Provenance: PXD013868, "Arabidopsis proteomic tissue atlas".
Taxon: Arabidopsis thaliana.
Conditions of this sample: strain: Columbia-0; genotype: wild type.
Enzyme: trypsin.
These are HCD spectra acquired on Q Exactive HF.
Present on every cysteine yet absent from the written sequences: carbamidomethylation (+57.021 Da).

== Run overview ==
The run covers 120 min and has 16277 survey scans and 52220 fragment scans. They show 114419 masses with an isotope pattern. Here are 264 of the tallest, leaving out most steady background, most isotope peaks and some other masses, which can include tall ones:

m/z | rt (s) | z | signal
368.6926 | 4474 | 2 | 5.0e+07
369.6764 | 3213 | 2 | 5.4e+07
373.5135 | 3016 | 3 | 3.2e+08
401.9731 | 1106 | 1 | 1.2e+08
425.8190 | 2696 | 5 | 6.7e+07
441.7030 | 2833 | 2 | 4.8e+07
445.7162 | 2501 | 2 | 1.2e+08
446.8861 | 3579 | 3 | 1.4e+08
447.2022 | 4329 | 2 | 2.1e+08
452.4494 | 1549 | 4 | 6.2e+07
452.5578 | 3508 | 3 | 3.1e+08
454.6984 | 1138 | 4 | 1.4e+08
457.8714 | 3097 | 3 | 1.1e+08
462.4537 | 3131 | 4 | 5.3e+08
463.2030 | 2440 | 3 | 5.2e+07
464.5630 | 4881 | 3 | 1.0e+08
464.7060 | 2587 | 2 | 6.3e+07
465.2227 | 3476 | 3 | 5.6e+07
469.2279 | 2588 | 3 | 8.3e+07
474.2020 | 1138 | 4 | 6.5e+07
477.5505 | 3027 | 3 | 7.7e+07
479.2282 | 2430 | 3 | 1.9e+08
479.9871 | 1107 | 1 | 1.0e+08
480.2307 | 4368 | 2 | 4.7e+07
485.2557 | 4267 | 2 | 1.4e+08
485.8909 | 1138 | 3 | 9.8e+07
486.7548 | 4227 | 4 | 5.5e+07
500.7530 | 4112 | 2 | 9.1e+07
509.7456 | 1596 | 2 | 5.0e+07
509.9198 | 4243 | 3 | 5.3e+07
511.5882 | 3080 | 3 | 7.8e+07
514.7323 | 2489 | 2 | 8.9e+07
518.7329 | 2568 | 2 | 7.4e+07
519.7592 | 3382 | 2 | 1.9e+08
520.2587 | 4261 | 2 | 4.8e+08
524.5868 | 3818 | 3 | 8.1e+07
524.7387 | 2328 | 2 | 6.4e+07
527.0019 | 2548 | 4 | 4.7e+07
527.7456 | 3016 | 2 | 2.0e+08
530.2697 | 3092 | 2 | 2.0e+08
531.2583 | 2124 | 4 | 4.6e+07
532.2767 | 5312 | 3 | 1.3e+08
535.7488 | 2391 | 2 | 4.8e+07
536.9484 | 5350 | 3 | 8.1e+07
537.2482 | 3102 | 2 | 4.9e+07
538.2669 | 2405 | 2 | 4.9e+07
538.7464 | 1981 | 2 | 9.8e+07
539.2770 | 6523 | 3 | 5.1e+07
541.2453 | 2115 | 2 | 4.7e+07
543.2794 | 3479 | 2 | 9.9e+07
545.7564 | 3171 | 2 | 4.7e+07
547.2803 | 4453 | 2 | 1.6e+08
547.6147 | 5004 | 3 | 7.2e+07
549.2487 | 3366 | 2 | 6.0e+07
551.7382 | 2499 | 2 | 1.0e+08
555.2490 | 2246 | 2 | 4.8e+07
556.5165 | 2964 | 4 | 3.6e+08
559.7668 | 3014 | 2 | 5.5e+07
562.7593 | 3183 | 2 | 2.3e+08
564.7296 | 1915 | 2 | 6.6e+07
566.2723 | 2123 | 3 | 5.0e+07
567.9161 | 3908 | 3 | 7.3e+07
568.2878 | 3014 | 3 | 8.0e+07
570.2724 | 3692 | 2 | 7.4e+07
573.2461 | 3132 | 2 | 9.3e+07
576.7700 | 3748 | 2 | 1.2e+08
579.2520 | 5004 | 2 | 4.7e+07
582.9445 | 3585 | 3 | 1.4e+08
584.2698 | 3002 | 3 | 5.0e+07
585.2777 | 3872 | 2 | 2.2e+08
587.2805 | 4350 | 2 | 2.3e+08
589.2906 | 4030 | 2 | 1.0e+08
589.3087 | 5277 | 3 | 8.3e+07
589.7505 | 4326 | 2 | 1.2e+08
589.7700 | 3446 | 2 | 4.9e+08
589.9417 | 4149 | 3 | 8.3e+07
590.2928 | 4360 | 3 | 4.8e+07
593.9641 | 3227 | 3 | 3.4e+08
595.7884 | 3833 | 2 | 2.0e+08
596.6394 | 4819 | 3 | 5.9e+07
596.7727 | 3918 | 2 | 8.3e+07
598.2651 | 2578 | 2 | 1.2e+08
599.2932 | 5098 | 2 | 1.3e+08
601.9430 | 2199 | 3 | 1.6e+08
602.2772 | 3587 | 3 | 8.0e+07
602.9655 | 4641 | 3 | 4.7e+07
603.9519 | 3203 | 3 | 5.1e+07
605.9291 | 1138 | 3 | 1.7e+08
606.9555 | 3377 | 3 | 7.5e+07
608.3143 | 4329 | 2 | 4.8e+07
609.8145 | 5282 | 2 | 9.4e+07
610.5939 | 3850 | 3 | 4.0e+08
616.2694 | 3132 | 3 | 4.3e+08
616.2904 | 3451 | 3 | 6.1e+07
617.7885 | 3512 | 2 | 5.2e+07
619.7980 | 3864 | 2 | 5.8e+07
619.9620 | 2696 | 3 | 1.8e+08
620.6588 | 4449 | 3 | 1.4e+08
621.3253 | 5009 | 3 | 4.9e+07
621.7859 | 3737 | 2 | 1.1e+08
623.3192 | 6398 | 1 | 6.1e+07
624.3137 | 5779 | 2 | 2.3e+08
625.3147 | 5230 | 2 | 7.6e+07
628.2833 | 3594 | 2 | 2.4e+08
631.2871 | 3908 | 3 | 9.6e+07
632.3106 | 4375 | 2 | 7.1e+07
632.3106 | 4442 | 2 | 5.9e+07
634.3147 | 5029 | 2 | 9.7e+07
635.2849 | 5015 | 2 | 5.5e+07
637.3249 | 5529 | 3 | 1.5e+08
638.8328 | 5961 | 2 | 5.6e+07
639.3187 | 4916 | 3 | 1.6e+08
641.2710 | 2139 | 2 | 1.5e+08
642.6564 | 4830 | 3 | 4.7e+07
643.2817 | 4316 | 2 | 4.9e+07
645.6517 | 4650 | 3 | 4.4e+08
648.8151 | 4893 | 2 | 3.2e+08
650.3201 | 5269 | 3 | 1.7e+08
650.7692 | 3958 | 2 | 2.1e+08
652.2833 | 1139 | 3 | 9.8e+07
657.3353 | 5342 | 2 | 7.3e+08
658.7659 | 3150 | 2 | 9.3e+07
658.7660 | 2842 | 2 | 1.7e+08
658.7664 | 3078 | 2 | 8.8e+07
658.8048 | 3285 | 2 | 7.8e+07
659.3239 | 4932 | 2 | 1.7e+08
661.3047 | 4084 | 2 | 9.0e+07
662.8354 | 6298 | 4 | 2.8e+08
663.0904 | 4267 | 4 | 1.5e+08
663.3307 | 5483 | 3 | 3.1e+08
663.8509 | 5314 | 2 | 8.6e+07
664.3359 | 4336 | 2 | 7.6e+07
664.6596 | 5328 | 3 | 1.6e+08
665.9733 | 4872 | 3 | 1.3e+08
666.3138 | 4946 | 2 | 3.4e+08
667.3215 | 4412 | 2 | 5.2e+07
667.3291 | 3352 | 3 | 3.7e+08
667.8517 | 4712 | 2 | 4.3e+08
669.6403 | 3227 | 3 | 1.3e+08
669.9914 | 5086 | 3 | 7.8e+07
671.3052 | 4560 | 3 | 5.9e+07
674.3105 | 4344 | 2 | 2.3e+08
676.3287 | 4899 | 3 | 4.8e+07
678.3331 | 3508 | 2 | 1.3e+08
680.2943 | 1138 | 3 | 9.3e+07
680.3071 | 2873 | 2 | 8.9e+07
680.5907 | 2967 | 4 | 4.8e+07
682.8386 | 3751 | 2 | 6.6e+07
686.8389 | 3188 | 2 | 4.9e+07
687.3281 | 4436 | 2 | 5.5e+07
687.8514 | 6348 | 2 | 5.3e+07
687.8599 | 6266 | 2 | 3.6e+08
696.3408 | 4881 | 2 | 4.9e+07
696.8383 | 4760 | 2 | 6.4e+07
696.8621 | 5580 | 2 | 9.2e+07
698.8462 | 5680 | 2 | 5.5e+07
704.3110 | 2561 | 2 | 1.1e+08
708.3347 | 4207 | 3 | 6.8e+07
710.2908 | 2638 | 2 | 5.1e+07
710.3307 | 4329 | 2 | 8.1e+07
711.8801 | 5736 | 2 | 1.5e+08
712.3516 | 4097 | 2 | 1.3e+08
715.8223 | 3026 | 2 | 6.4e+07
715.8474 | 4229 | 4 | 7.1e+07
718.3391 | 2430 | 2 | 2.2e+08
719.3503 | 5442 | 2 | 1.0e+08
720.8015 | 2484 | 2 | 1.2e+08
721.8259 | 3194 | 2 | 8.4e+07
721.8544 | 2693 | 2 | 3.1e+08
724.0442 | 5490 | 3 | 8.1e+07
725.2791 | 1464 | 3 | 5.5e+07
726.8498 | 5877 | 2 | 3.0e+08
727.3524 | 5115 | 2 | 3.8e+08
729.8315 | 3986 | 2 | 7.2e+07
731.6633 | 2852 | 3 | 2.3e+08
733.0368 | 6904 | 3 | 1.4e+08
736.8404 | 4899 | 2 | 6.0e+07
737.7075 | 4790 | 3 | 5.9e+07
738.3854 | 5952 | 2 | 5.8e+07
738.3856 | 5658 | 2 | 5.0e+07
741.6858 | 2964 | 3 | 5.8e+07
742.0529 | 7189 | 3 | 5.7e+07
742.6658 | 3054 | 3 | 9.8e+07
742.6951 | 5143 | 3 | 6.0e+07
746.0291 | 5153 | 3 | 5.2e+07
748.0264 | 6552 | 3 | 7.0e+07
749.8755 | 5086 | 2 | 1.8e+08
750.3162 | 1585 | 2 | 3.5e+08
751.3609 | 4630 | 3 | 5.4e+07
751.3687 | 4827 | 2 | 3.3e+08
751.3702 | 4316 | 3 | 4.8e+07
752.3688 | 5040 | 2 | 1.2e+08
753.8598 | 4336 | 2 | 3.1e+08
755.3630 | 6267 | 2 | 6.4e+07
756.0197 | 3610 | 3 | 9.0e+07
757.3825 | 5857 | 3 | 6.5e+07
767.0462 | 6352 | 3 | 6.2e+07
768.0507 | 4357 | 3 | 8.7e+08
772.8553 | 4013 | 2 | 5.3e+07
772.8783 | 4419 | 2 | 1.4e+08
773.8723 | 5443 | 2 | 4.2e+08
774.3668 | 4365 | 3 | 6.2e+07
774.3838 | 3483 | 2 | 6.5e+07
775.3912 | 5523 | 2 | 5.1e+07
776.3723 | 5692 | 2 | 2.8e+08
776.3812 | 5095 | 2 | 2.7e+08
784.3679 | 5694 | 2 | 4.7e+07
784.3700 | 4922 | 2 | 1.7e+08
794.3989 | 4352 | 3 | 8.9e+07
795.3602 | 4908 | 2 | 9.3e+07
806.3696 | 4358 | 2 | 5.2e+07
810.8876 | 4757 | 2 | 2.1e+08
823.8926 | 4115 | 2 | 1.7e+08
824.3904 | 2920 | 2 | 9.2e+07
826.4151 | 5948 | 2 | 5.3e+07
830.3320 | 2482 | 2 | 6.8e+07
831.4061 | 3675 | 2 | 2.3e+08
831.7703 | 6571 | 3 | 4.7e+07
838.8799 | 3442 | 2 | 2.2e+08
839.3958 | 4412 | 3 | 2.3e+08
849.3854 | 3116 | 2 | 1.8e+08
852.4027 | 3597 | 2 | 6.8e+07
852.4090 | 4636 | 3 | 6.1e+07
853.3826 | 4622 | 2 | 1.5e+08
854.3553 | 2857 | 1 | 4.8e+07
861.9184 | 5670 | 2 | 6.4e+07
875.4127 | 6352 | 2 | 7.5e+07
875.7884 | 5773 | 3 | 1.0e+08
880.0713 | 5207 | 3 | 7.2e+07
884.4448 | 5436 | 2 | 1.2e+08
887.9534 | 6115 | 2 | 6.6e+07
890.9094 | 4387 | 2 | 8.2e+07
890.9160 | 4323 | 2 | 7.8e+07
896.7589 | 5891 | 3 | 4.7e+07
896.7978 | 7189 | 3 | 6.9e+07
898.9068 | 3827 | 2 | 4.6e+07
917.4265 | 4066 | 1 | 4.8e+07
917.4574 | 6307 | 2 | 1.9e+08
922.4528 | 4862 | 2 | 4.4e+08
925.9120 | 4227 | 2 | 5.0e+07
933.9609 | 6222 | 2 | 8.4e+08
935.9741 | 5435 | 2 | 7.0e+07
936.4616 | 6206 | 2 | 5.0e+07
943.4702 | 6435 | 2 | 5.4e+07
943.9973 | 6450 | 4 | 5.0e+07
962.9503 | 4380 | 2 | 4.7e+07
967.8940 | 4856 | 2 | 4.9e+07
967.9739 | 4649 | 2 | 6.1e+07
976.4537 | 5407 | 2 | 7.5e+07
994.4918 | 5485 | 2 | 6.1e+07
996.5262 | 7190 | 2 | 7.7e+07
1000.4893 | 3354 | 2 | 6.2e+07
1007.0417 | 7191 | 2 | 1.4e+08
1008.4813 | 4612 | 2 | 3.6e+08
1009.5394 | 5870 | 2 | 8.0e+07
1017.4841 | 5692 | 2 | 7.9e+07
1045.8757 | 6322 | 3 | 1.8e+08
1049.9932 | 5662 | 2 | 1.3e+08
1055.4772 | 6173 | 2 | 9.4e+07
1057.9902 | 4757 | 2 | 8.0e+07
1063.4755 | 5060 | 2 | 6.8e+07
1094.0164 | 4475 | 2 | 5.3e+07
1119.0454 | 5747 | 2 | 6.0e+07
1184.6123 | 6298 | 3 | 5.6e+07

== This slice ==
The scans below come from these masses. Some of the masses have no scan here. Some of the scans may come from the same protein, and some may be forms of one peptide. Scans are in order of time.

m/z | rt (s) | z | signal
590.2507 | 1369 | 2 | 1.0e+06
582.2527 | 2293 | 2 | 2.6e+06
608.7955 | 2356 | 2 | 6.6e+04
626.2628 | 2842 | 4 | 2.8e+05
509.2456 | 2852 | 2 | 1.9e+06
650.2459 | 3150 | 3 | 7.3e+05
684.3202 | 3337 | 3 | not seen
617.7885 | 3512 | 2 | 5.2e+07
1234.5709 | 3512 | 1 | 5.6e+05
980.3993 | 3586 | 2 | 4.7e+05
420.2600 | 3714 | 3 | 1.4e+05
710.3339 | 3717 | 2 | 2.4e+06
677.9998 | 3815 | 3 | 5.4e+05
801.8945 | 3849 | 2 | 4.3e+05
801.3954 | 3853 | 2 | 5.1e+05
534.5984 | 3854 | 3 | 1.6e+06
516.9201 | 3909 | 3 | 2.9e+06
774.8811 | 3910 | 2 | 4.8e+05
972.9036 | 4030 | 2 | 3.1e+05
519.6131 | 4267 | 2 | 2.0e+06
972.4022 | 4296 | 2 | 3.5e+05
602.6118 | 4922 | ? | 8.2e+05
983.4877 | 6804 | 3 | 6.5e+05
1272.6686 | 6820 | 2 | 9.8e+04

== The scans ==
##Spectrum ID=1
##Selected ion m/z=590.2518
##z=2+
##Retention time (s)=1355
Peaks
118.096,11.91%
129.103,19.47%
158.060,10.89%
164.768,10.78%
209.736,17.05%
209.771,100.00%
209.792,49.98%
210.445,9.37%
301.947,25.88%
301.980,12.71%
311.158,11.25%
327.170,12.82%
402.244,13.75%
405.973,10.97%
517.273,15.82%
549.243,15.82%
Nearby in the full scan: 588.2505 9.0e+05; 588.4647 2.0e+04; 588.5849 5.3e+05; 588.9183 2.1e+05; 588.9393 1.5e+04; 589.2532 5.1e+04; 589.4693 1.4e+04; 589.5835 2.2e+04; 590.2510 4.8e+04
What each peak is: 402.244 [y3] | 517.273 [y4]
Candidate: EEEM[+15.9949]QDLNR
Probability: 90%
Protein: Transmembrane emp24 domain-containing protein p24delta10 (At1g69460, Q8VY92)

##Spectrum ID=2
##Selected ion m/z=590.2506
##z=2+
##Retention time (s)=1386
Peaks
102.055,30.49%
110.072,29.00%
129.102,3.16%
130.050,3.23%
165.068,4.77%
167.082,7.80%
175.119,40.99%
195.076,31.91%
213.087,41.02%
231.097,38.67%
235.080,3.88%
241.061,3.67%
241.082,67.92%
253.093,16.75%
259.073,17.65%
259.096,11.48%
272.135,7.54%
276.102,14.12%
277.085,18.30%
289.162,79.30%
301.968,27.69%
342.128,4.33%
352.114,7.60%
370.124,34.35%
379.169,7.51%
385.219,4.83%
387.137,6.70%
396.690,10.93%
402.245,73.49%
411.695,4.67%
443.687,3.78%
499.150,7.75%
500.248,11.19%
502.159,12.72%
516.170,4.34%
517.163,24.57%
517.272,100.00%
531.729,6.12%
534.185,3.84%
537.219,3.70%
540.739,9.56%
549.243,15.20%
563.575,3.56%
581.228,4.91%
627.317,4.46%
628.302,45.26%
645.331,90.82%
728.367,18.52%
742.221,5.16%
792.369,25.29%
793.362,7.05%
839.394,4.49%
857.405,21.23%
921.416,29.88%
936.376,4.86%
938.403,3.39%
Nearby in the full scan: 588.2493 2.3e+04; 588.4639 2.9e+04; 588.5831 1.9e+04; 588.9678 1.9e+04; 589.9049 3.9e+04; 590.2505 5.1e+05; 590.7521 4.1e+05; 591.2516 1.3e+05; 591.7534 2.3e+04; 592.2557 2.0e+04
What each peak is: 102.055 [a1] | 175.119 [y1] | 231.097 [a2] | 241.082 [b2-18] | 259.073 [int. EM[+15.9949]-18] | 259.096 [b2] | 272.135 [y2-17] | 276.102 [int. M[+15.9949]Q] | 277.085 [int. EM[+15.9949]] | 289.162 [y2] | 370.124 [b3-18] | 385.219 [y3-17] | 396.690 [y6(2+)] | 402.245 [y3] | 500.248 [y4-17] | 517.163 [b4-18] | 517.272 [y4] | 534.185 [int. EEM[+15.9949]Q] | 627.317 [y5-18] | 628.302 [y5-17] | 645.331 [y5] | 728.367 [y6-64] | 792.369 [y6] | 921.416 [y7]
Candidate: EEEM[+15.9949]QDLNR
Probability: 99%
Protein: Transmembrane emp24 domain-containing protein p24delta10 (At1g69460, Q8VY92)

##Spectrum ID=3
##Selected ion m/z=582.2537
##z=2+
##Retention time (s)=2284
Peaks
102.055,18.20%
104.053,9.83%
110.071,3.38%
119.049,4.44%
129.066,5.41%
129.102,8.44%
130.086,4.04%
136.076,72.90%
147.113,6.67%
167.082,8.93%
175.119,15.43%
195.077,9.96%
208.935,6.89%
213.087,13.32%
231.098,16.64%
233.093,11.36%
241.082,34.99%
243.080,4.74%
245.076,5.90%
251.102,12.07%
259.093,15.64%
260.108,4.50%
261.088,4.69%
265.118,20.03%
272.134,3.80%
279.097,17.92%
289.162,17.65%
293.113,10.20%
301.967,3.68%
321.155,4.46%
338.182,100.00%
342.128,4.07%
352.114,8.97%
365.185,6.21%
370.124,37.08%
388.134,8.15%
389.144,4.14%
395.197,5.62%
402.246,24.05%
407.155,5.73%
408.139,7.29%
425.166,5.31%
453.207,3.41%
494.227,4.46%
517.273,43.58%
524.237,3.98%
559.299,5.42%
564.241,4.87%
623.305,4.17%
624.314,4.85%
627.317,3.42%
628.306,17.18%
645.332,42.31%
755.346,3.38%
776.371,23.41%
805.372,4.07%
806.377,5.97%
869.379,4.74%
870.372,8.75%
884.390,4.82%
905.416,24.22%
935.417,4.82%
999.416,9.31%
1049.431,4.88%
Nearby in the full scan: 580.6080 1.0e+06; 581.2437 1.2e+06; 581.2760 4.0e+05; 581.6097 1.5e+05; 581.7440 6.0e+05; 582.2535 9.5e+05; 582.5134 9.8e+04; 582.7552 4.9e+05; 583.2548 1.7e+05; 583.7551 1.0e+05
Against scan 2, the neutral mass is about 15.99 Da lighter. Shared peaks include that scan's b2, y1, y2, y3, y4 and y5. Shifted by that mass: that scan's y6 to 776.371, y7 to 905.416.
What each peak is: 102.055 [a1] | 104.053 [immonium M] | 175.119 [y1] | 231.098 [a2] | 241.082 [b2-18] | 243.080 [int. EM-18] | 259.093 [b2] | 260.108 [int. MQ] | 261.088 [int. EM] | 272.134 [y2-17] | 289.162 [y2] | 370.124 [b3-18] | 388.134 [b3] | 402.246 [y3] | 453.207 [y7(2+)] | 517.273 [y4] | 627.317 [y5-18] | 628.306 [y5-17] | 645.332 [y5] | 776.371 [y6] | 905.416 [y7]
Candidate: EEEMQDLNR
Probability: 99%
Protein: Transmembrane emp24 domain-containing protein p24delta10 (At1g69460, Q8VY92)
Probable second peptide in the scan: YDEMVETM[+15.9949]K, charge 2, m/z 581.24; its peaks: 147.113 [y1] | 279.097 [b2] | 395.197 [y3] | 408.139 [b3] | 524.237 [y4] | 623.305 [y5]

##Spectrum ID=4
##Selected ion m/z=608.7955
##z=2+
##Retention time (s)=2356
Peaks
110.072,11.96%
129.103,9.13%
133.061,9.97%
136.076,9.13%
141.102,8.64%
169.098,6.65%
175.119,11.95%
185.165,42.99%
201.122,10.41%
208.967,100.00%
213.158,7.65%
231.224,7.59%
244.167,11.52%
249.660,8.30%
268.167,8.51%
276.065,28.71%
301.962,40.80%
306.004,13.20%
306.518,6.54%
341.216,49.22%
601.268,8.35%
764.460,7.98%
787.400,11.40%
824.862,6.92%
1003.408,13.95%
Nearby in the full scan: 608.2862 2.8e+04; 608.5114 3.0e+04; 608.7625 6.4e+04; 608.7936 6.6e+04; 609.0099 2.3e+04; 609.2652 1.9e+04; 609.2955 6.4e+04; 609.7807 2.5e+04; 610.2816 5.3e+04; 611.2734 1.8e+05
What each peak is: 129.103 [y1-18] | 136.076 [immonium Y] | 201.122 [b2] | 244.167 [y2] | 341.216 [y3] | 787.400 [y7]
Candidate: LSNDPDAYPPK
Probability: 80%
Protein: Probable methyltransferase PMT21 (ERD3, Q94II3), if the peptide is right

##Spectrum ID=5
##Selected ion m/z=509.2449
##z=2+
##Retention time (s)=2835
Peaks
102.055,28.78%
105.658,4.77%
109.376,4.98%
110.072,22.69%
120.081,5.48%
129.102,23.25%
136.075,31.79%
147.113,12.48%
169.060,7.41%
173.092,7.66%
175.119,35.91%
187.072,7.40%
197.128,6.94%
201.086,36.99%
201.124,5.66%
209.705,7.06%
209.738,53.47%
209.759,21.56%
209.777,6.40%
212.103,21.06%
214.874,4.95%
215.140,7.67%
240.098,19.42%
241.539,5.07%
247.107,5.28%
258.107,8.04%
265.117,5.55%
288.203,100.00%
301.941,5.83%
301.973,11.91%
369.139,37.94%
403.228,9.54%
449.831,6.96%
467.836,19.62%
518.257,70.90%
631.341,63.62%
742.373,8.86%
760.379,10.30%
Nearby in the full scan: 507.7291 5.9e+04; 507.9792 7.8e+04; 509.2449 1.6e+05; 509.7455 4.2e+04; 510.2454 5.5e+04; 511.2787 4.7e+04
What each peak is: 102.055 [a1] | 169.060 [b2-18] | 173.092 [int. AE-28] | 175.119 [y1] | 187.072 [b2] | 201.086 [int. AE] | 240.098 [b3-18] | 258.107 [b3] | 288.203 [y2] | 369.139 [b4-18] | 403.228 [y3] | 518.257 [y4] | 631.341 [y5] | 742.373 [y6-18] | 760.379 [y6]
Candidate: EGAEIDDIR
Probability: 99%
Protein: Probable potassium channel AKT5 (AKT5, Q9SCX5)

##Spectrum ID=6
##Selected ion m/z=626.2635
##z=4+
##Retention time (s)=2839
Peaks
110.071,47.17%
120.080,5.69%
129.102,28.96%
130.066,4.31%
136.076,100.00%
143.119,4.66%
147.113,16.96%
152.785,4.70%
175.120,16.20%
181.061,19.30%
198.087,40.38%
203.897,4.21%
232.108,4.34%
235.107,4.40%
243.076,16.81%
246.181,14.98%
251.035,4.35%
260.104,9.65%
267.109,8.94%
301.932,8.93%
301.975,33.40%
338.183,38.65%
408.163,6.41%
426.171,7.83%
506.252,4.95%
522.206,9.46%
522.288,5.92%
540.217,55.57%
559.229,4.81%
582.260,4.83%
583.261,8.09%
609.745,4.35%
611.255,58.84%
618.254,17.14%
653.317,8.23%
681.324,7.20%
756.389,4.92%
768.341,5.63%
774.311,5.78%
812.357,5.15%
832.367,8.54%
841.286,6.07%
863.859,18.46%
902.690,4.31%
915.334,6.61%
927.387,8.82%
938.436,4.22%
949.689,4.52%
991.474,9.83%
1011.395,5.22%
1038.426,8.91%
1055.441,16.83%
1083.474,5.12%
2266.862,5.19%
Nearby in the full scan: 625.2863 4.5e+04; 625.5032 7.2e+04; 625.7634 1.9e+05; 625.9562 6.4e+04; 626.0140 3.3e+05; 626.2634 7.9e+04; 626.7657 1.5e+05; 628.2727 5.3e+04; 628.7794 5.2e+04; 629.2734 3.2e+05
What each peak is: 110.071 [immonium H] | 120.080 [immonium F] | 129.102 [y1-18] | 136.076 [immonium Y] | 147.113 [y1] | 235.107 [int. AY] | 246.181 [y2] | 267.109 [int. EH] | 408.163 [b5-18] | 426.171 [b5] | 522.206 [b6-18] | 522.288 [y4] | 540.217 [b6] | 611.255 [b7] | 774.311 [b8] | 863.859 [y13(2+)] | 1083.474 [y8]
Candidate: HGGSSNAYTEM[+15.9949]EHTCYHFEVK isolated at M+2
Probability: 90%
Protein: Nardilysin-like (At1g06900, F4HNU6)

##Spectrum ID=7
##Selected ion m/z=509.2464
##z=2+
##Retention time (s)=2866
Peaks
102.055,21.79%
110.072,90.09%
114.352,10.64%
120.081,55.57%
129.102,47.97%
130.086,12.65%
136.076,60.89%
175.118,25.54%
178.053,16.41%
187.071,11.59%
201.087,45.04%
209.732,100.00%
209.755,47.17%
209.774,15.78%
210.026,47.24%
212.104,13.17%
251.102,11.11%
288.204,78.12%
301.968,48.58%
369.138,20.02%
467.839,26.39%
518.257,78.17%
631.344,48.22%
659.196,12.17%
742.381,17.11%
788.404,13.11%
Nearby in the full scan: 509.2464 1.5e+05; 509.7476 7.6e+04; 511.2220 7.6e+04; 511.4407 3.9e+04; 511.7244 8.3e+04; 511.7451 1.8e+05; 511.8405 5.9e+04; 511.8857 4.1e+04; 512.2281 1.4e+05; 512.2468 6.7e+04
The same precursor as scan 5. The peaks in common include scan 5's b2, y1, y2, y4 and y5.
What each peak is: 102.055 [a1] | 175.118 [y1] | 187.071 [b2] | 288.204 [y2] | 369.138 [b4-18] | 518.257 [y4] | 631.344 [y5] | 742.381 [y6-18]
Candidate: EGAEIDDIR
Probability: 98%
Protein: Probable potassium channel AKT5 (AKT5, Q9SCX5)

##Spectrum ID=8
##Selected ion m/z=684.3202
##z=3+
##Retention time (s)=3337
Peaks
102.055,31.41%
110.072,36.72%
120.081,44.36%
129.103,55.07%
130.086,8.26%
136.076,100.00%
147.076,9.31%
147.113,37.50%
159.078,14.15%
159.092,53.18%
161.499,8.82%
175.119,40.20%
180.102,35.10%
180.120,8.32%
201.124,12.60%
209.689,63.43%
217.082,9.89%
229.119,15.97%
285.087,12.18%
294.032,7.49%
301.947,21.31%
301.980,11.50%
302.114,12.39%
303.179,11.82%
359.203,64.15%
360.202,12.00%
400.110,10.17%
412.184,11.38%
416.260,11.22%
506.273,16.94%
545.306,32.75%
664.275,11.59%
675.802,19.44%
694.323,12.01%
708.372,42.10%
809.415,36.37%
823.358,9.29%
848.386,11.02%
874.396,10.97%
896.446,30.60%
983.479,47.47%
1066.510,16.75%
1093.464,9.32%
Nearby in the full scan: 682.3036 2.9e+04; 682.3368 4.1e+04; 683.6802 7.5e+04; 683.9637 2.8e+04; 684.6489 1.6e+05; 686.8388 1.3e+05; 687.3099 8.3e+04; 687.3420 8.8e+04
What each peak is: 102.055 [immonium E] | 110.072 [immonium H] | 136.076 [immonium Y] | 175.119 [y1] | 303.179 [y2] | 412.184 [b7(2+)] | 416.260 [y3] | 545.306 [y4] | 694.323 [b6] | 708.372 [y5] | 809.415 [y6] | 823.358 [b7] | 896.446 [y7] | 983.479 [y8]
Candidate: QHEGELESSASSTYELQR
Probability: 90%
Protein: Large ribosomal subunit protein P3z (RPP3A, Q9SVZ6)

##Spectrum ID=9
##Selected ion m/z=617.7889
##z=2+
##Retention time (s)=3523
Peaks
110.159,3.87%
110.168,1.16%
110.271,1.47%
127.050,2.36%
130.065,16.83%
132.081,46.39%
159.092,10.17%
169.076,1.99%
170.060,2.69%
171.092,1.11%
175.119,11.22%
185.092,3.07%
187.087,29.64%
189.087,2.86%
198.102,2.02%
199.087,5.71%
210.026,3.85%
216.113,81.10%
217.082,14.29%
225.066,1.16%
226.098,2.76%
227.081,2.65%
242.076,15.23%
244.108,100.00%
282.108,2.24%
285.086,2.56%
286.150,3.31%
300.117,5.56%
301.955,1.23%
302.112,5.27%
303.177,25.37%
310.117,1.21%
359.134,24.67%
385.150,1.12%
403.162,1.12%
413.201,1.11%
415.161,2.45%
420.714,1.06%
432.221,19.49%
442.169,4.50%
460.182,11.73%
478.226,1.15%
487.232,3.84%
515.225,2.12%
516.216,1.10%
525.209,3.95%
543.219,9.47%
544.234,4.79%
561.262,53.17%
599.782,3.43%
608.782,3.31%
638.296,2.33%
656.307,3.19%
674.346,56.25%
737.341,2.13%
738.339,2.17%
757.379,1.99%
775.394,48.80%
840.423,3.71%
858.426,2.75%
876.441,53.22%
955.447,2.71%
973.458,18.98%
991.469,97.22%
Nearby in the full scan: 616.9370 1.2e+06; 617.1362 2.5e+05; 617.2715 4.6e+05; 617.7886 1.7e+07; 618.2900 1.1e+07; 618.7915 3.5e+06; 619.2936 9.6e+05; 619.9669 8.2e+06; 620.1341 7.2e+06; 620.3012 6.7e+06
What each peak is: 159.092 [immonium W] | 175.119 [y1] | 189.087 [int. DT-28] | 216.113 [a2] | 217.082 [int. DT] | 226.098 [b2-18] | 244.108 [b2] | 286.150 [y2-17] | 302.112 [int. WD] | 303.177 [y2] | 359.134 [b3] | 385.150 [int. WDT-18] | 403.162 [int. WDT] | 432.221 [y3] | 442.169 [b4-18] | 460.182 [b4] | 487.232 [y8-18(2+)] | 543.219 [b5-18] | 544.234 [y4-17] | 561.262 [y4] | 608.782 [precursor-18(2+)] | 656.307 [b6-18] | 674.346 [y5] | 757.379 [y6-18] | 775.394 [y6] | 858.426 [y7-18] | 876.441 [y7] | 973.458 [y8-18] | 991.469 [y8]
Candidate: GWDTTIEEQR
Probability: 99%
Protein: Probable methyltransferase PMT21 (ERD3, Q94II3)

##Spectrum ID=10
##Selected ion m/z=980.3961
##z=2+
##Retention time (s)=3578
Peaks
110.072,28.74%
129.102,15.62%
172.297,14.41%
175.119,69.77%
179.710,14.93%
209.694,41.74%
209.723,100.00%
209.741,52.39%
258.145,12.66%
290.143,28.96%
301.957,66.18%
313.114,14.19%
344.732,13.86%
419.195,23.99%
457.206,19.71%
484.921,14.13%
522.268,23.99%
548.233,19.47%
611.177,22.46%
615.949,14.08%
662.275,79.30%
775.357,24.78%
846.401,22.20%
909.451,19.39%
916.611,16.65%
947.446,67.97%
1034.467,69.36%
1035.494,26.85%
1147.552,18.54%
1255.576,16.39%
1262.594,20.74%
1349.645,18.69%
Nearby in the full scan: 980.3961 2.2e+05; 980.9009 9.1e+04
What each peak is: 175.119 [y1] | 290.143 [y2] | 419.195 [y3] | 548.233 [y4] | 611.177 [b5] | 662.275 [y5] | 775.357 [y6] | 846.401 [y7] | 947.446 [y8] | 1034.467 [y9] | 1147.552 [y10] | 1262.594 [y11]
Candidate: DSM[+15.9949]NM[+15.9949]SDLSTALNEEDR
Probability: 99%
Protein: Nucleosome assembly protein 1;2 (NAP1;2, Q9ZUP3)

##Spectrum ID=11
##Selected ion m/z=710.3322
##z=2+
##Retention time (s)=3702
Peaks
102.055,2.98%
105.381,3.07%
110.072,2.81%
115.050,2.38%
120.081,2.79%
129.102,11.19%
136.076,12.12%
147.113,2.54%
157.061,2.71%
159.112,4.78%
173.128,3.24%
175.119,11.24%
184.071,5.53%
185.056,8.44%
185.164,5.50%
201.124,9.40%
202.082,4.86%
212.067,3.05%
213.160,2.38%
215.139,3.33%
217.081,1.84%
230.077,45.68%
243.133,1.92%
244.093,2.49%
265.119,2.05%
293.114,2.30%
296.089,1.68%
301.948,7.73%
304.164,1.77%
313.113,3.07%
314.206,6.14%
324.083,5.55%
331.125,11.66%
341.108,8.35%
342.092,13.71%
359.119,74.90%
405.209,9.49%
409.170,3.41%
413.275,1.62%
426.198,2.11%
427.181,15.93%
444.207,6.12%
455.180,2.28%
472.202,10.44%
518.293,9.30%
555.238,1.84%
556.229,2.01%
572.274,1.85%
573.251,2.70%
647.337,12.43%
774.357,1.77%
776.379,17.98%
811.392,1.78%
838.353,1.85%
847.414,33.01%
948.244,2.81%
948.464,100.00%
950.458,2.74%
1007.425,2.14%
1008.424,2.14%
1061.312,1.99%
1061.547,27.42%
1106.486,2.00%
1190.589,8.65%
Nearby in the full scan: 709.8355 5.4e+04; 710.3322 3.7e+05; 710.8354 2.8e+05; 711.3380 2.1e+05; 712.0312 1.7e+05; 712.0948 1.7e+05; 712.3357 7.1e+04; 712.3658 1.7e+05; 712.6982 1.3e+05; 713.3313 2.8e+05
What each peak is: 102.055 [immonium E] | 175.119 [y1] | 202.082 [a2] | 212.067 [b2-18] | 215.139 [int. IT] | 230.077 [b2] | 243.133 [int. EI] | 304.164 [y2] | 331.125 [a3] | 341.108 [b3-18] | 342.092 [b3-17] | 359.119 [b3] | 405.209 [y3] | 444.207 [a4] | 455.180 [b4-17] | 472.202 [b4] | 518.293 [y4] | 555.238 [b5-18] | 556.229 [b5-17] | 573.251 [b5] | 647.337 [y5] | 776.379 [y6] | 847.414 [y7] | 948.464 [y8] | 1061.547 [y9] | 1190.589 [y10]
Candidate: NN[+0.9840]EITAEEITER
Probability: 80%
Other possibilities: N[+0.9840]NEITAEEITER, 15%
Protein: Nucleosome assembly protein 1;2 (NAP1;2, Q9ZUP3)

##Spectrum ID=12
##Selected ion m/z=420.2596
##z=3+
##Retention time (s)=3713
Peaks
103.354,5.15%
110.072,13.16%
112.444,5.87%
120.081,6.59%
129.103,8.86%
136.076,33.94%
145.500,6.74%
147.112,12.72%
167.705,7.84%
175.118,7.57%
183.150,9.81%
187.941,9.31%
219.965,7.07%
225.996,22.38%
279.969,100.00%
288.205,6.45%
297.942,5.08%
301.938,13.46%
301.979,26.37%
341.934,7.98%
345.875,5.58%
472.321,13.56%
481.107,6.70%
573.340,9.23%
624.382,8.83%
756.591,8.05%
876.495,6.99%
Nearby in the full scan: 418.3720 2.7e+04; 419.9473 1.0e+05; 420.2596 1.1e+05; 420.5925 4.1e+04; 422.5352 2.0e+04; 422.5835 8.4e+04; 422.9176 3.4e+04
What each peak is: 136.076 [immonium Y] | 175.118 [y1] | 288.205 [y2] | 472.321 [y4] | 573.340 [y10(2+)] | 624.382 [b6] | 876.495 [y8]
Candidate: ILRPSGYAIIR
Probability: 99%
Protein: Probable methyltransferase PMT21 (ERD3, Q94II3)

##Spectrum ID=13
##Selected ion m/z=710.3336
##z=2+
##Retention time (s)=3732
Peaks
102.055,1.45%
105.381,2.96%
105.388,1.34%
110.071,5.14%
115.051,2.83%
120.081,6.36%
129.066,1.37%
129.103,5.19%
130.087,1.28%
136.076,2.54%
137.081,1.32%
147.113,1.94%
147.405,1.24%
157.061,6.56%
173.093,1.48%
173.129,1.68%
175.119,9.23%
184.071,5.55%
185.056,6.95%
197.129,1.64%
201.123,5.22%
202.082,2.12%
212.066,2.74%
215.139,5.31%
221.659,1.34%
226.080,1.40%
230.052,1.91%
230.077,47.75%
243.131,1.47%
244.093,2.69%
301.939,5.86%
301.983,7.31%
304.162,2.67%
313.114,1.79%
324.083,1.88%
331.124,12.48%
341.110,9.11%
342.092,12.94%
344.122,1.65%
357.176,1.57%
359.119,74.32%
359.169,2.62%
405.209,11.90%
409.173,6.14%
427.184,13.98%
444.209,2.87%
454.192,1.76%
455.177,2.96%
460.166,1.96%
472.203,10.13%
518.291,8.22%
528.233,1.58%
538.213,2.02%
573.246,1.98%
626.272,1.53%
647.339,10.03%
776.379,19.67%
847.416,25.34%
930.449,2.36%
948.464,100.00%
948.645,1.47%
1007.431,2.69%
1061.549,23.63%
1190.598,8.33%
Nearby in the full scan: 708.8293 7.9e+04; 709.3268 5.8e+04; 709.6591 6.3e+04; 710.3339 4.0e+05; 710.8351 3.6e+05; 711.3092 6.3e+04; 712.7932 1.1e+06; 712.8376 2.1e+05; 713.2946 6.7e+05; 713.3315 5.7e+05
What each peak is: 102.055 [immonium E] | 173.093 [int. TA] | 175.119 [y1] | 197.129 [int. IT-18] | 202.082 [a2] | 212.066 [b2-18] | 215.139 [int. IT] | 230.077 [b2] | 304.162 [y2] | 331.124 [a3] | 341.110 [b3-18] | 342.092 [b3-17] | 359.119 [b3] | 405.209 [y3] | 444.209 [a4] | 454.192 [b4-18] | 455.177 [b4-17] | 472.203 [b4] | 518.291 [y4] | 573.246 [b5] | 626.272 [b6-18] | 647.339 [y5] | 776.379 [y6] | 847.416 [y7] | 930.449 [y8-18] | 948.464 [y8] | 1061.549 [y9] | 1190.598 [y10]
Candidate: NN[+0.9840]EITAEEITER
Probability: 80%
Other possibilities: N[+0.9840]NEITAEEITER, 20%
Protein: Nucleosome assembly protein 1;2 (NAP1;2, Q9ZUP3)

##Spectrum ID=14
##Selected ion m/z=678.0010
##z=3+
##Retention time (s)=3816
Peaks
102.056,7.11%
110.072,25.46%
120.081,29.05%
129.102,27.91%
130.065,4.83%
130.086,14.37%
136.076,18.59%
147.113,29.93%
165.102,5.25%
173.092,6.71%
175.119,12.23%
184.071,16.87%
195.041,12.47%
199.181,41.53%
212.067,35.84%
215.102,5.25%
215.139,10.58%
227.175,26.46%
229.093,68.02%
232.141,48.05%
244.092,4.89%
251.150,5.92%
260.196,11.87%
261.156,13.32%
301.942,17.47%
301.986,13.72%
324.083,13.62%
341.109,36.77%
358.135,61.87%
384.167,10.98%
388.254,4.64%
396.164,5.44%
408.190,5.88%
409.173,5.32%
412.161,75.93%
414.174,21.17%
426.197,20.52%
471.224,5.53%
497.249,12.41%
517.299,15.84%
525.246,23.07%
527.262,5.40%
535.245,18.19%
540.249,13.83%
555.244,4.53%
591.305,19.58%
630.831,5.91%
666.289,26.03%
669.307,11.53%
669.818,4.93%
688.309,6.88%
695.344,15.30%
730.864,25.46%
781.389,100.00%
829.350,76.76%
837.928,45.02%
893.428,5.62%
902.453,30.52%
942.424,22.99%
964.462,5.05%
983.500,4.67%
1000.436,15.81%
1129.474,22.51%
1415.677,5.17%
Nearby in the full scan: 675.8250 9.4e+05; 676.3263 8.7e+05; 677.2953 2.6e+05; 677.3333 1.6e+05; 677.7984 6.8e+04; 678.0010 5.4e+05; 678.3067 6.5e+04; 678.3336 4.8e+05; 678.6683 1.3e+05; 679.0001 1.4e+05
What each peak is: 102.056 [immonium E] | 129.102 [y1-18] | 130.086 [y1-17] | 147.113 [y1] | 212.067 [b2-17] | 229.093 [b2] | 260.196 [y2] | 341.109 [b3-17] | 358.135 [b3] | 388.254 [y4] | 471.224 [b4] | 517.299 [y5] | 555.244 [b5-17] | 630.831 [y11(2+)] | 695.344 [y12(2+)] | 730.864 [y13(2+)] | 781.389 [y14(2+)] | 837.928 [y15(2+)] | 902.453 [y16(2+)]
Candidate: NNEITAEEITERDEGALK
Probability: 99%
Protein: Nucleosome assembly protein 1;2 (NAP1;2, Q9ZUP3)

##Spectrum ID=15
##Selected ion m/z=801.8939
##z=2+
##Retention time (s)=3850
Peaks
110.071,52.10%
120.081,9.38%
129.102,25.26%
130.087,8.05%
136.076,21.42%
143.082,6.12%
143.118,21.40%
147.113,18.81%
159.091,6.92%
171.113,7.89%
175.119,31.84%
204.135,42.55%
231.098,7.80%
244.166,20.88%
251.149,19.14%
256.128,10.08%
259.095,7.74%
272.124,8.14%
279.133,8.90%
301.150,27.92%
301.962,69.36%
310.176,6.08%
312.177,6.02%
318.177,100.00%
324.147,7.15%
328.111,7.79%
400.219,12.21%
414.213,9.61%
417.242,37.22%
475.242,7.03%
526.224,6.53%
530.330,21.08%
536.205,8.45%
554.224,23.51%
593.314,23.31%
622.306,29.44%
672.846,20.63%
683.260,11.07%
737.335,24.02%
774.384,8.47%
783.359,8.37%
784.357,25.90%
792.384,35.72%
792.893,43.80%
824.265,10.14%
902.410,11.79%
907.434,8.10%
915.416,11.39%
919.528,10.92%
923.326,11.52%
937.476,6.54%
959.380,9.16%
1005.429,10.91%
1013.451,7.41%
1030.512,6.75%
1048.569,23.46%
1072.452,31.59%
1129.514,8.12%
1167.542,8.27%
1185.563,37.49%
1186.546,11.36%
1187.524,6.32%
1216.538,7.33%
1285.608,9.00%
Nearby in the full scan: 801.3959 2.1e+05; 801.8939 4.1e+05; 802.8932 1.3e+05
What each peak is: 110.071 [immonium H] | 120.081 [immonium F] | 129.102 [y1-18] | 130.087 [y1-17] | 147.113 [y1] | 204.135 [y2] | 231.098 [a2] | 259.095 [b2] | 301.150 [y3-17] | 318.177 [y3] | 328.111 [b3-18] | 400.219 [y4-17] | 417.242 [y4] | 526.224 [a5] | 530.330 [y5] | 536.205 [b5-18] | 554.224 [b5] | 593.314 [y10(2+)] | 683.260 [b6] | 792.384 [precursor-18(2+)] | 792.893 [precursor-17(2+)] | 919.528 [y8] | 959.380 [b8] | 1048.569 [y9] | 1072.452 [b9] | 1167.542 [b10-18] | 1185.563 [b10]
Candidate: EESAHEEFLLVNGK isolated at M+1
Probability: 99%
Protein: Putative RNA polymerase II subunit B1 CTD phosphatase RPAP2 homolog (At5g26760, F4K1B1)

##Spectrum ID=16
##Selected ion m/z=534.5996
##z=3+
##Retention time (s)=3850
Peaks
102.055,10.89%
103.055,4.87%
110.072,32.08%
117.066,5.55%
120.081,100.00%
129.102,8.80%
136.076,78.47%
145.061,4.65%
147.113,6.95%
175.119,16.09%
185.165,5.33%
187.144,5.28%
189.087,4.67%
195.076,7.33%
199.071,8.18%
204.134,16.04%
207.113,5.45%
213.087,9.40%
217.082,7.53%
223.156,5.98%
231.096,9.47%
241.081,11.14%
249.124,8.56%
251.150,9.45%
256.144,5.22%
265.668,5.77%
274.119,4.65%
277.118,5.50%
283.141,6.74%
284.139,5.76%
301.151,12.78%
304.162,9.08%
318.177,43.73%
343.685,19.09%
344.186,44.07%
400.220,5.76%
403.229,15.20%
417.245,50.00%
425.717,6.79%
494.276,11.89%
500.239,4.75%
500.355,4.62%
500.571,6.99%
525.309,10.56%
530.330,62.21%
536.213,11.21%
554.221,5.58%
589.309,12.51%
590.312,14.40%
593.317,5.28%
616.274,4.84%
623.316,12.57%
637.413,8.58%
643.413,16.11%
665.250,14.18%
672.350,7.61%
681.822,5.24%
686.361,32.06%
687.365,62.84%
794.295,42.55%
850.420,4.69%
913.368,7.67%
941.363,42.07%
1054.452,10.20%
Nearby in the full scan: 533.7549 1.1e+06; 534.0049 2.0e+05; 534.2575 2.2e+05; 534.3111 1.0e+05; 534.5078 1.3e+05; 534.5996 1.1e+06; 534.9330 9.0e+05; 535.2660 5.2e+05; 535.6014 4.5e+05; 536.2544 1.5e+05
What each peak is: 102.055 [a1] | 110.072 [immonium H] | 120.081 [immonium F] | 129.102 [y1-18] | 147.113 [y1] | 189.087 [int. ES-28] | 199.071 [int. ES-18] | 204.134 [y2] | 217.082 [int. ES] | 231.096 [a2] | 241.081 [b2-18] | 249.124 [int. EF-28] | 265.668 [y5(2+)] | 277.118 [int. EF] | 301.151 [y3-17] | 318.177 [y3] | 400.220 [y4-17] | 417.245 [y4] | 530.330 [y5] | 536.213 [b5-18] | 554.221 [b5] | 593.317 [y10(2+)] | 643.413 [y6] | 665.250 [b6-18] | 672.350 [y12(2+)] | 794.295 [b7-18] | 941.363 [b8-18] | 1054.452 [b9-18]
Candidate: EESAHEEFLLVNGK
Probability: 99%
Protein: Putative RNA polymerase II subunit B1 CTD phosphatase RPAP2 homolog (At5g26760, F4K1B1)

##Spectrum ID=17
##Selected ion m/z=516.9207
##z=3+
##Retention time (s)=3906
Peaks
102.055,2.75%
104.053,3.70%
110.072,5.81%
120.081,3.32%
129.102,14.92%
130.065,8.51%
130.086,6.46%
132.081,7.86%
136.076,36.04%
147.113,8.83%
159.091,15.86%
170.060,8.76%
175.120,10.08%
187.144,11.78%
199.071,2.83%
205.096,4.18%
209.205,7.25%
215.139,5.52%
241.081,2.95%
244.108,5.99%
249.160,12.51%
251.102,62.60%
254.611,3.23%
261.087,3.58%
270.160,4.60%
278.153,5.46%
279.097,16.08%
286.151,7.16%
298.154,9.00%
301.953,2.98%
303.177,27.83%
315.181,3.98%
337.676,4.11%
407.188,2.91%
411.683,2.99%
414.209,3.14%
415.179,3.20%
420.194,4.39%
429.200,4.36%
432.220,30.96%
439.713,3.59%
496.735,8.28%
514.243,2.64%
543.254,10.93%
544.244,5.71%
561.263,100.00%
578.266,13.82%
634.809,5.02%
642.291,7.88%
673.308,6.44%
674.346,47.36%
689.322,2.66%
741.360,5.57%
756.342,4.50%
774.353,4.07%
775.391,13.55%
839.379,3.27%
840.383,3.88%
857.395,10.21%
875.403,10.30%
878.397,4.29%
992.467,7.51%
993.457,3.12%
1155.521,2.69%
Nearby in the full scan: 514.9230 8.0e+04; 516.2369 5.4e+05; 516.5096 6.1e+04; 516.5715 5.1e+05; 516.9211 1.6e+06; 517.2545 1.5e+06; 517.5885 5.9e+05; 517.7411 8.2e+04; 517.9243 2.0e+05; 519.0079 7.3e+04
Against scan 9, the neutral mass is about 314.18 Da heavier. The peaks in common include scan 9's y1, y2, y3, y4, y5 and y6. Shifted by that mass: scan 9's b3 to 673.308 (b5 here), b4 to 774.353 (b6 here).
What each peak is: 102.055 [immonium E] | 159.091 [immonium W] | 175.120 [y1] | 187.144 [int. TI-28] | 215.139 [int. TI] | 244.108 [int. GW] | 286.151 [y2-17] | 298.154 [b2-17] | 303.177 [y2] | 315.181 [b2] | 337.676 [y5(2+)] | 414.209 [y3-18] | 429.200 [b7-18(2+)] | 432.220 [y3] | 543.254 [y4-18] | 561.263 [y4] | 673.308 [b5] | 674.346 [y5] | 756.342 [b6-18] | 774.353 [b6] | 775.391 [y6] | 857.395 [b7-18] | 875.403 [b7]
Candidate: WKGWDTTIEEQR
Probability: 99%
Protein: Probable methyltransferase PMT21 (ERD3, Q94II3)

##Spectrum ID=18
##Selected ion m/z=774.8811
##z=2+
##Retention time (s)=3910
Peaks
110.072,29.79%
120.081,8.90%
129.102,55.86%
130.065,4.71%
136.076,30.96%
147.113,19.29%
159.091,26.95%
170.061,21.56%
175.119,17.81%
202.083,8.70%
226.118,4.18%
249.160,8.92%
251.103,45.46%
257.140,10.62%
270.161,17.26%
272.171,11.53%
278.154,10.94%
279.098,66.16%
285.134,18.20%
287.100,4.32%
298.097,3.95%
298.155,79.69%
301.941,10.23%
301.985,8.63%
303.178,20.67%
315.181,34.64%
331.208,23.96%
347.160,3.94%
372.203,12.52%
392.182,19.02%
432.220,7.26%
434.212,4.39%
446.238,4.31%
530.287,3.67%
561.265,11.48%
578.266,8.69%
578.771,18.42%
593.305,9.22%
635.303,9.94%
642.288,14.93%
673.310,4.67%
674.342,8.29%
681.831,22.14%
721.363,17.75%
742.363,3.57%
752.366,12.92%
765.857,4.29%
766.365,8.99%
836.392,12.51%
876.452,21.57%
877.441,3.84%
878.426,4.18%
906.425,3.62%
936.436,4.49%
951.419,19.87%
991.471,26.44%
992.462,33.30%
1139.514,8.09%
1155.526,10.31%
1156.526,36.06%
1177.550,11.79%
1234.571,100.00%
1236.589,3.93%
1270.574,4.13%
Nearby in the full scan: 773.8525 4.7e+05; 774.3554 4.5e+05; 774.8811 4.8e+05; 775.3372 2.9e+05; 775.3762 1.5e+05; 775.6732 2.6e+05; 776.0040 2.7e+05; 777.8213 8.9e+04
The same neutral mass as scan 17, at another charge and at about the same time. The peaks in common include that scan's b2, b5, y1, y2, y3, y4 and y5.
What each peak is: 159.091 [immonium W] | 175.119 [y1] | 298.155 [b2-17] | 303.178 [y2] | 315.181 [b2] | 372.203 [b3] | 432.220 [y3] | 561.265 [y4] | 673.310 [b5] | 674.342 [y5] | 681.831 [y11(2+)] | 766.365 [precursor-17(2+)] | 876.452 [y7] | 991.471 [y8] | 1177.550 [y9] | 1234.571 [y10]
Candidate: WKGWDTTIEEQR
Probability: 90%
Protein: Probable methyltransferase PMT21 (ERD3, Q94II3)

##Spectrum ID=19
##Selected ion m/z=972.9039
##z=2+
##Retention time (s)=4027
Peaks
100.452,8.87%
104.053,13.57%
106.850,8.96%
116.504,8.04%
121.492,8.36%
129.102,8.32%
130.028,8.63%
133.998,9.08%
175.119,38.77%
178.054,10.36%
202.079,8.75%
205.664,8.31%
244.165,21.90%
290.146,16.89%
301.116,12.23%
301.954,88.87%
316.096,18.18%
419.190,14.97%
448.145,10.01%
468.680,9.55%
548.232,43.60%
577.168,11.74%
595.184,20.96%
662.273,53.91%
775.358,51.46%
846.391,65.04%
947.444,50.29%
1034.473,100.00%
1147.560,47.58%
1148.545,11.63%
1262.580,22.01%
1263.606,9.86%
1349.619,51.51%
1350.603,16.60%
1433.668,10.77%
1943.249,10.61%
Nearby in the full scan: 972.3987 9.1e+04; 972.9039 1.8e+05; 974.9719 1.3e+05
What each peak is: 104.053 [immonium M] | 175.119 [y1] | 290.146 [y2] | 316.096 [b3-18] | 419.190 [y3] | 448.145 [b4] | 548.232 [y4] | 577.168 [b5-18] | 595.184 [b5] | 662.273 [y5] | 775.358 [y6] | 846.391 [y7] | 947.444 [y8] | 1034.473 [y9] | 1147.560 [y10] | 1262.580 [y11] | 1349.619 [y12]
Candidate: DSMNM[+15.9949]SDLSTALNEEDR isolated at M+1
Probability: 99%
Protein: Nucleosome assembly protein 1;2 (NAP1;2, Q9ZUP3)

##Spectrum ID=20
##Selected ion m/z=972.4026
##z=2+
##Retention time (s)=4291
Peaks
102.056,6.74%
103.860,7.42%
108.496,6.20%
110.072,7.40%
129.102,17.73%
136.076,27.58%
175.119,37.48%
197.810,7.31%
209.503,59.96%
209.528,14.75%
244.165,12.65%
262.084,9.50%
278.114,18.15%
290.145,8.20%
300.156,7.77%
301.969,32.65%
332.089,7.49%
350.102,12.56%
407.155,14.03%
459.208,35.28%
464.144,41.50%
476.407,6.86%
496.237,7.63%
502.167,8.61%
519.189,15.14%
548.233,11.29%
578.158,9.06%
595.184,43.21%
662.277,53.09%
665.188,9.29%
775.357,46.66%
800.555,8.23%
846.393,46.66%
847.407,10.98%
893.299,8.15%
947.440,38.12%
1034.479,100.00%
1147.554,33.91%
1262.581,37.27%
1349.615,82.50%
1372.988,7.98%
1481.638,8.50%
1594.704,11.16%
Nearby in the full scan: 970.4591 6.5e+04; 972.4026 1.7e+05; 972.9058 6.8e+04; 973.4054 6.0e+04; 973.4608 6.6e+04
Against scan 10, the neutral mass is about 15.99 Da lighter. Shared peaks include that scan's y4, y5, y6, y7, y8, y9, y10 and y11. Moved by the same mass: that scan's b5 to 595.184.
What each peak is: 102.056 [immonium E] | 175.119 [y1] | 262.084 [int. M[+15.9949]N] | 290.145 [y2] | 332.089 [b3-18] | 350.102 [b3] | 464.144 [b4] | 548.233 [y4] | 578.158 [b5-17] | 595.184 [b5] | 662.277 [y5] | 665.188 [b6-17] | 775.357 [y6] | 846.393 [y7] | 893.299 [b8-17] | 947.440 [y8] | 1034.479 [y9] | 1147.554 [y10] | 1262.581 [y11] | 1349.615 [y12] | 1594.704 [y14]
Candidate: DSM[+15.9949]NMSDLSTALNEEDR
Probability: 99%
Protein: Nucleosome assembly protein 1;2 (NAP1;2, Q9ZUP3)

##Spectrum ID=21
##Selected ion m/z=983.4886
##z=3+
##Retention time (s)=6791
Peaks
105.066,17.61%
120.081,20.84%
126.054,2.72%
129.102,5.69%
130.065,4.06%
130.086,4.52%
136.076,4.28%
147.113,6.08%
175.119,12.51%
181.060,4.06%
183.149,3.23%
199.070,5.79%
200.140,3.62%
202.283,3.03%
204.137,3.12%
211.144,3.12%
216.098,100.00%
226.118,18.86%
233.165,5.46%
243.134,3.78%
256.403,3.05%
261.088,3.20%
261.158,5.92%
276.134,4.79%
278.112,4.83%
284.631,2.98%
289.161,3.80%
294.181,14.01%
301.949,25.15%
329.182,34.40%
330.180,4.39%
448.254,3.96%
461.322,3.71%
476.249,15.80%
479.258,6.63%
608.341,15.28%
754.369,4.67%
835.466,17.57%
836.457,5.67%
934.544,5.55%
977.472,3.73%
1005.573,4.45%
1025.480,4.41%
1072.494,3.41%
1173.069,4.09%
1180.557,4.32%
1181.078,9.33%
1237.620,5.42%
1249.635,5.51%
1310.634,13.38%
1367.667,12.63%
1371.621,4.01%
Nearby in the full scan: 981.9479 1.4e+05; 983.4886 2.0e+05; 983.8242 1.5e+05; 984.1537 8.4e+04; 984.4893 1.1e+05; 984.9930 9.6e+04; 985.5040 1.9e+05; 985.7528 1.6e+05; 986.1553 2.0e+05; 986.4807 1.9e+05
What each peak is: 120.081 [immonium F] | 129.102 [y1-18] | 130.086 [y1-17] | 147.113 [y1] | 199.070 [b2-17] | 204.137 [y3(2+)] | 216.098 [b2] | 243.134 [int. IE] | 261.158 [y4(2+)] | 294.181 [y2] | 329.182 [b3] | 448.254 [a4] | 476.249 [b4] | 608.341 [y5] | 835.466 [y7] | 934.544 [y8] | 977.472 [precursor-18(3+)] | 1005.573 [y9] | 1180.557 [y21(2+)] | 1249.635 [y11] | 1310.634 [y23(2+)]
Candidate: SQIFIEALCHGNLSEDEAVNISNIFK
Probability: 99%
Protein: Nardilysin-like (At1g06900, F4HNU6)

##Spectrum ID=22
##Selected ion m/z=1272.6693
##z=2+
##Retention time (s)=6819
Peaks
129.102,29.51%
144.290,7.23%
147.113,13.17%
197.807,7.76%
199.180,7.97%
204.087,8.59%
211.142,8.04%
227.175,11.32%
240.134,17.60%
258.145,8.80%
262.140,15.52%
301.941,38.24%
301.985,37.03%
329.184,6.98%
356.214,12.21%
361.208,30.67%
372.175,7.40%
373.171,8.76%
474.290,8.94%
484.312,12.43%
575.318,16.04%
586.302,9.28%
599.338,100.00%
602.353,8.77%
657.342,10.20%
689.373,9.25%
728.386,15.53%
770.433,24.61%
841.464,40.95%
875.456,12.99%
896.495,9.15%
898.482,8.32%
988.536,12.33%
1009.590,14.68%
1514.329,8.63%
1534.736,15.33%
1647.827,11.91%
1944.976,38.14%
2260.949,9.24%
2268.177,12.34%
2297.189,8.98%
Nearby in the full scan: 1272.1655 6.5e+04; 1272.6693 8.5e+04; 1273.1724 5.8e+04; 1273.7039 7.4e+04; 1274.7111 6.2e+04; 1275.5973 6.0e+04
What each peak is: 129.102 [y1-18] | 147.113 [y1] | 199.180 [a2] | 227.175 [b2] | 240.134 [int. EK-18] | 258.145 [int. EK] | 262.140 [y2] | 329.184 [int. SQI] | 356.214 [b3] | 361.208 [y3] | 373.171 [int. EKD] | 474.290 [y4] | 484.312 [b4] | 599.338 [b5] | 602.353 [y5] | 689.373 [y6] | 875.456 [y7] | 896.495 [b8] | 988.536 [y8] | 1009.590 [b9] | 1534.736 [y13] | 1647.827 [y14] | 1944.976 [y17]
Candidate: LLEKDPSLLSETNDLWSQIVDK isolated at M+1
Probability: 99%
Protein: Nardilysin-like (At1g06900, F4HNU6)

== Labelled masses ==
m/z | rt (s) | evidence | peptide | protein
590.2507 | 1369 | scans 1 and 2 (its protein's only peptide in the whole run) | EEEM[+15.9949]QDLNR | At1g69460 (rests on one peptide)
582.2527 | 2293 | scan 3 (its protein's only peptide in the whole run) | EEEMQDLNR | At1g69460 (rests on one peptide)
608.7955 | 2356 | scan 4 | LSNDPDAYPPK (uncertain) | ERD3, if the peptide is right
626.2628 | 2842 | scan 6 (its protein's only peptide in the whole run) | HGGSSNAYTEM[+15.9949]EHTCYHFEVK isolated at M+2 | At1g06900 (rests on one peptide)
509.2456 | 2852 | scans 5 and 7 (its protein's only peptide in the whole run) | EGAEIDDIR | AKT5 (rests on one peptide)
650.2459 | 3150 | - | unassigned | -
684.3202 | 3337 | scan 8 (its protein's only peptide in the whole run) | QHEGELESSASSTYELQR | RPP3A (rests on one peptide)
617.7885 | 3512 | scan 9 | GWDTTIEEQR | ERD3
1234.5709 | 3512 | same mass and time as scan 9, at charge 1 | GWDTTIEEQR | ERD3
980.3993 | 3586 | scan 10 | DSM[+15.9949]NM[+15.9949]SDLSTALNEEDR | NAP1;2
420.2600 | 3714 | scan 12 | ILRPSGYAIIR | ERD3
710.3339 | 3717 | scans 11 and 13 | NN[+0.9840]EITAEEITER (site uncertain) | NAP1;2
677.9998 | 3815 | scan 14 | NNEITAEEITERDEGALK | NAP1;2
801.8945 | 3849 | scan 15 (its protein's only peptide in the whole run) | EESAHEEFLLVNGK isolated at M+1 | At5g26760 (rests on one peptide)
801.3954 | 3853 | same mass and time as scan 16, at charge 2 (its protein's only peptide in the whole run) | EESAHEEFLLVNGK | At5g26760 (rests on one peptide)
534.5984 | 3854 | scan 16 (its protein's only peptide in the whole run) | EESAHEEFLLVNGK | At5g26760 (rests on one peptide)
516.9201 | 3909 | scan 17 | WKGWDTTIEEQR | ERD3
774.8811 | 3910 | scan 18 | WKGWDTTIEEQR | ERD3
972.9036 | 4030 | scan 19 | DSMNM[+15.9949]SDLSTALNEEDR isolated at M+1 | NAP1;2
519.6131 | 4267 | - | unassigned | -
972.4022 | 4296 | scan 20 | DSM[+15.9949]NMSDLSTALNEEDR | NAP1;2
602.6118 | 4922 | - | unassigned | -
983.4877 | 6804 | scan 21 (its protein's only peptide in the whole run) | SQIFIEALCHGNLSEDEAVNISNIFK | At1g06900 (rests on one peptide)
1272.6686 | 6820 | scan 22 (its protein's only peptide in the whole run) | LLEKDPSLLSETNDLWSQIVDK isolated at M+1 | At1g06900 (rests on one peptide)

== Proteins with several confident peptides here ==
- Scans 6, 21 and 22: 3 peptides of Nardilysin-like (At1g06900, F4HNU6). These scans cover residues 155-175, 748-773 and 922-943 of its 1024 residues.
- Scans 9, 12, 17 and 18: 3 peptides of Probable methyltransferase PMT21 (ERD3, Q94II3). These scans cover residues 303-314 and 538-548 of its 600 residues. Scan 4 may belong here too.
- Scans 10, 11, 13, 14, 19 and 20: 3 peptides of Nucleosome assembly protein 1;2 (NAP1;2, Q9ZUP3). These scans cover residues 6-22 and 136-153 of its 379 residues.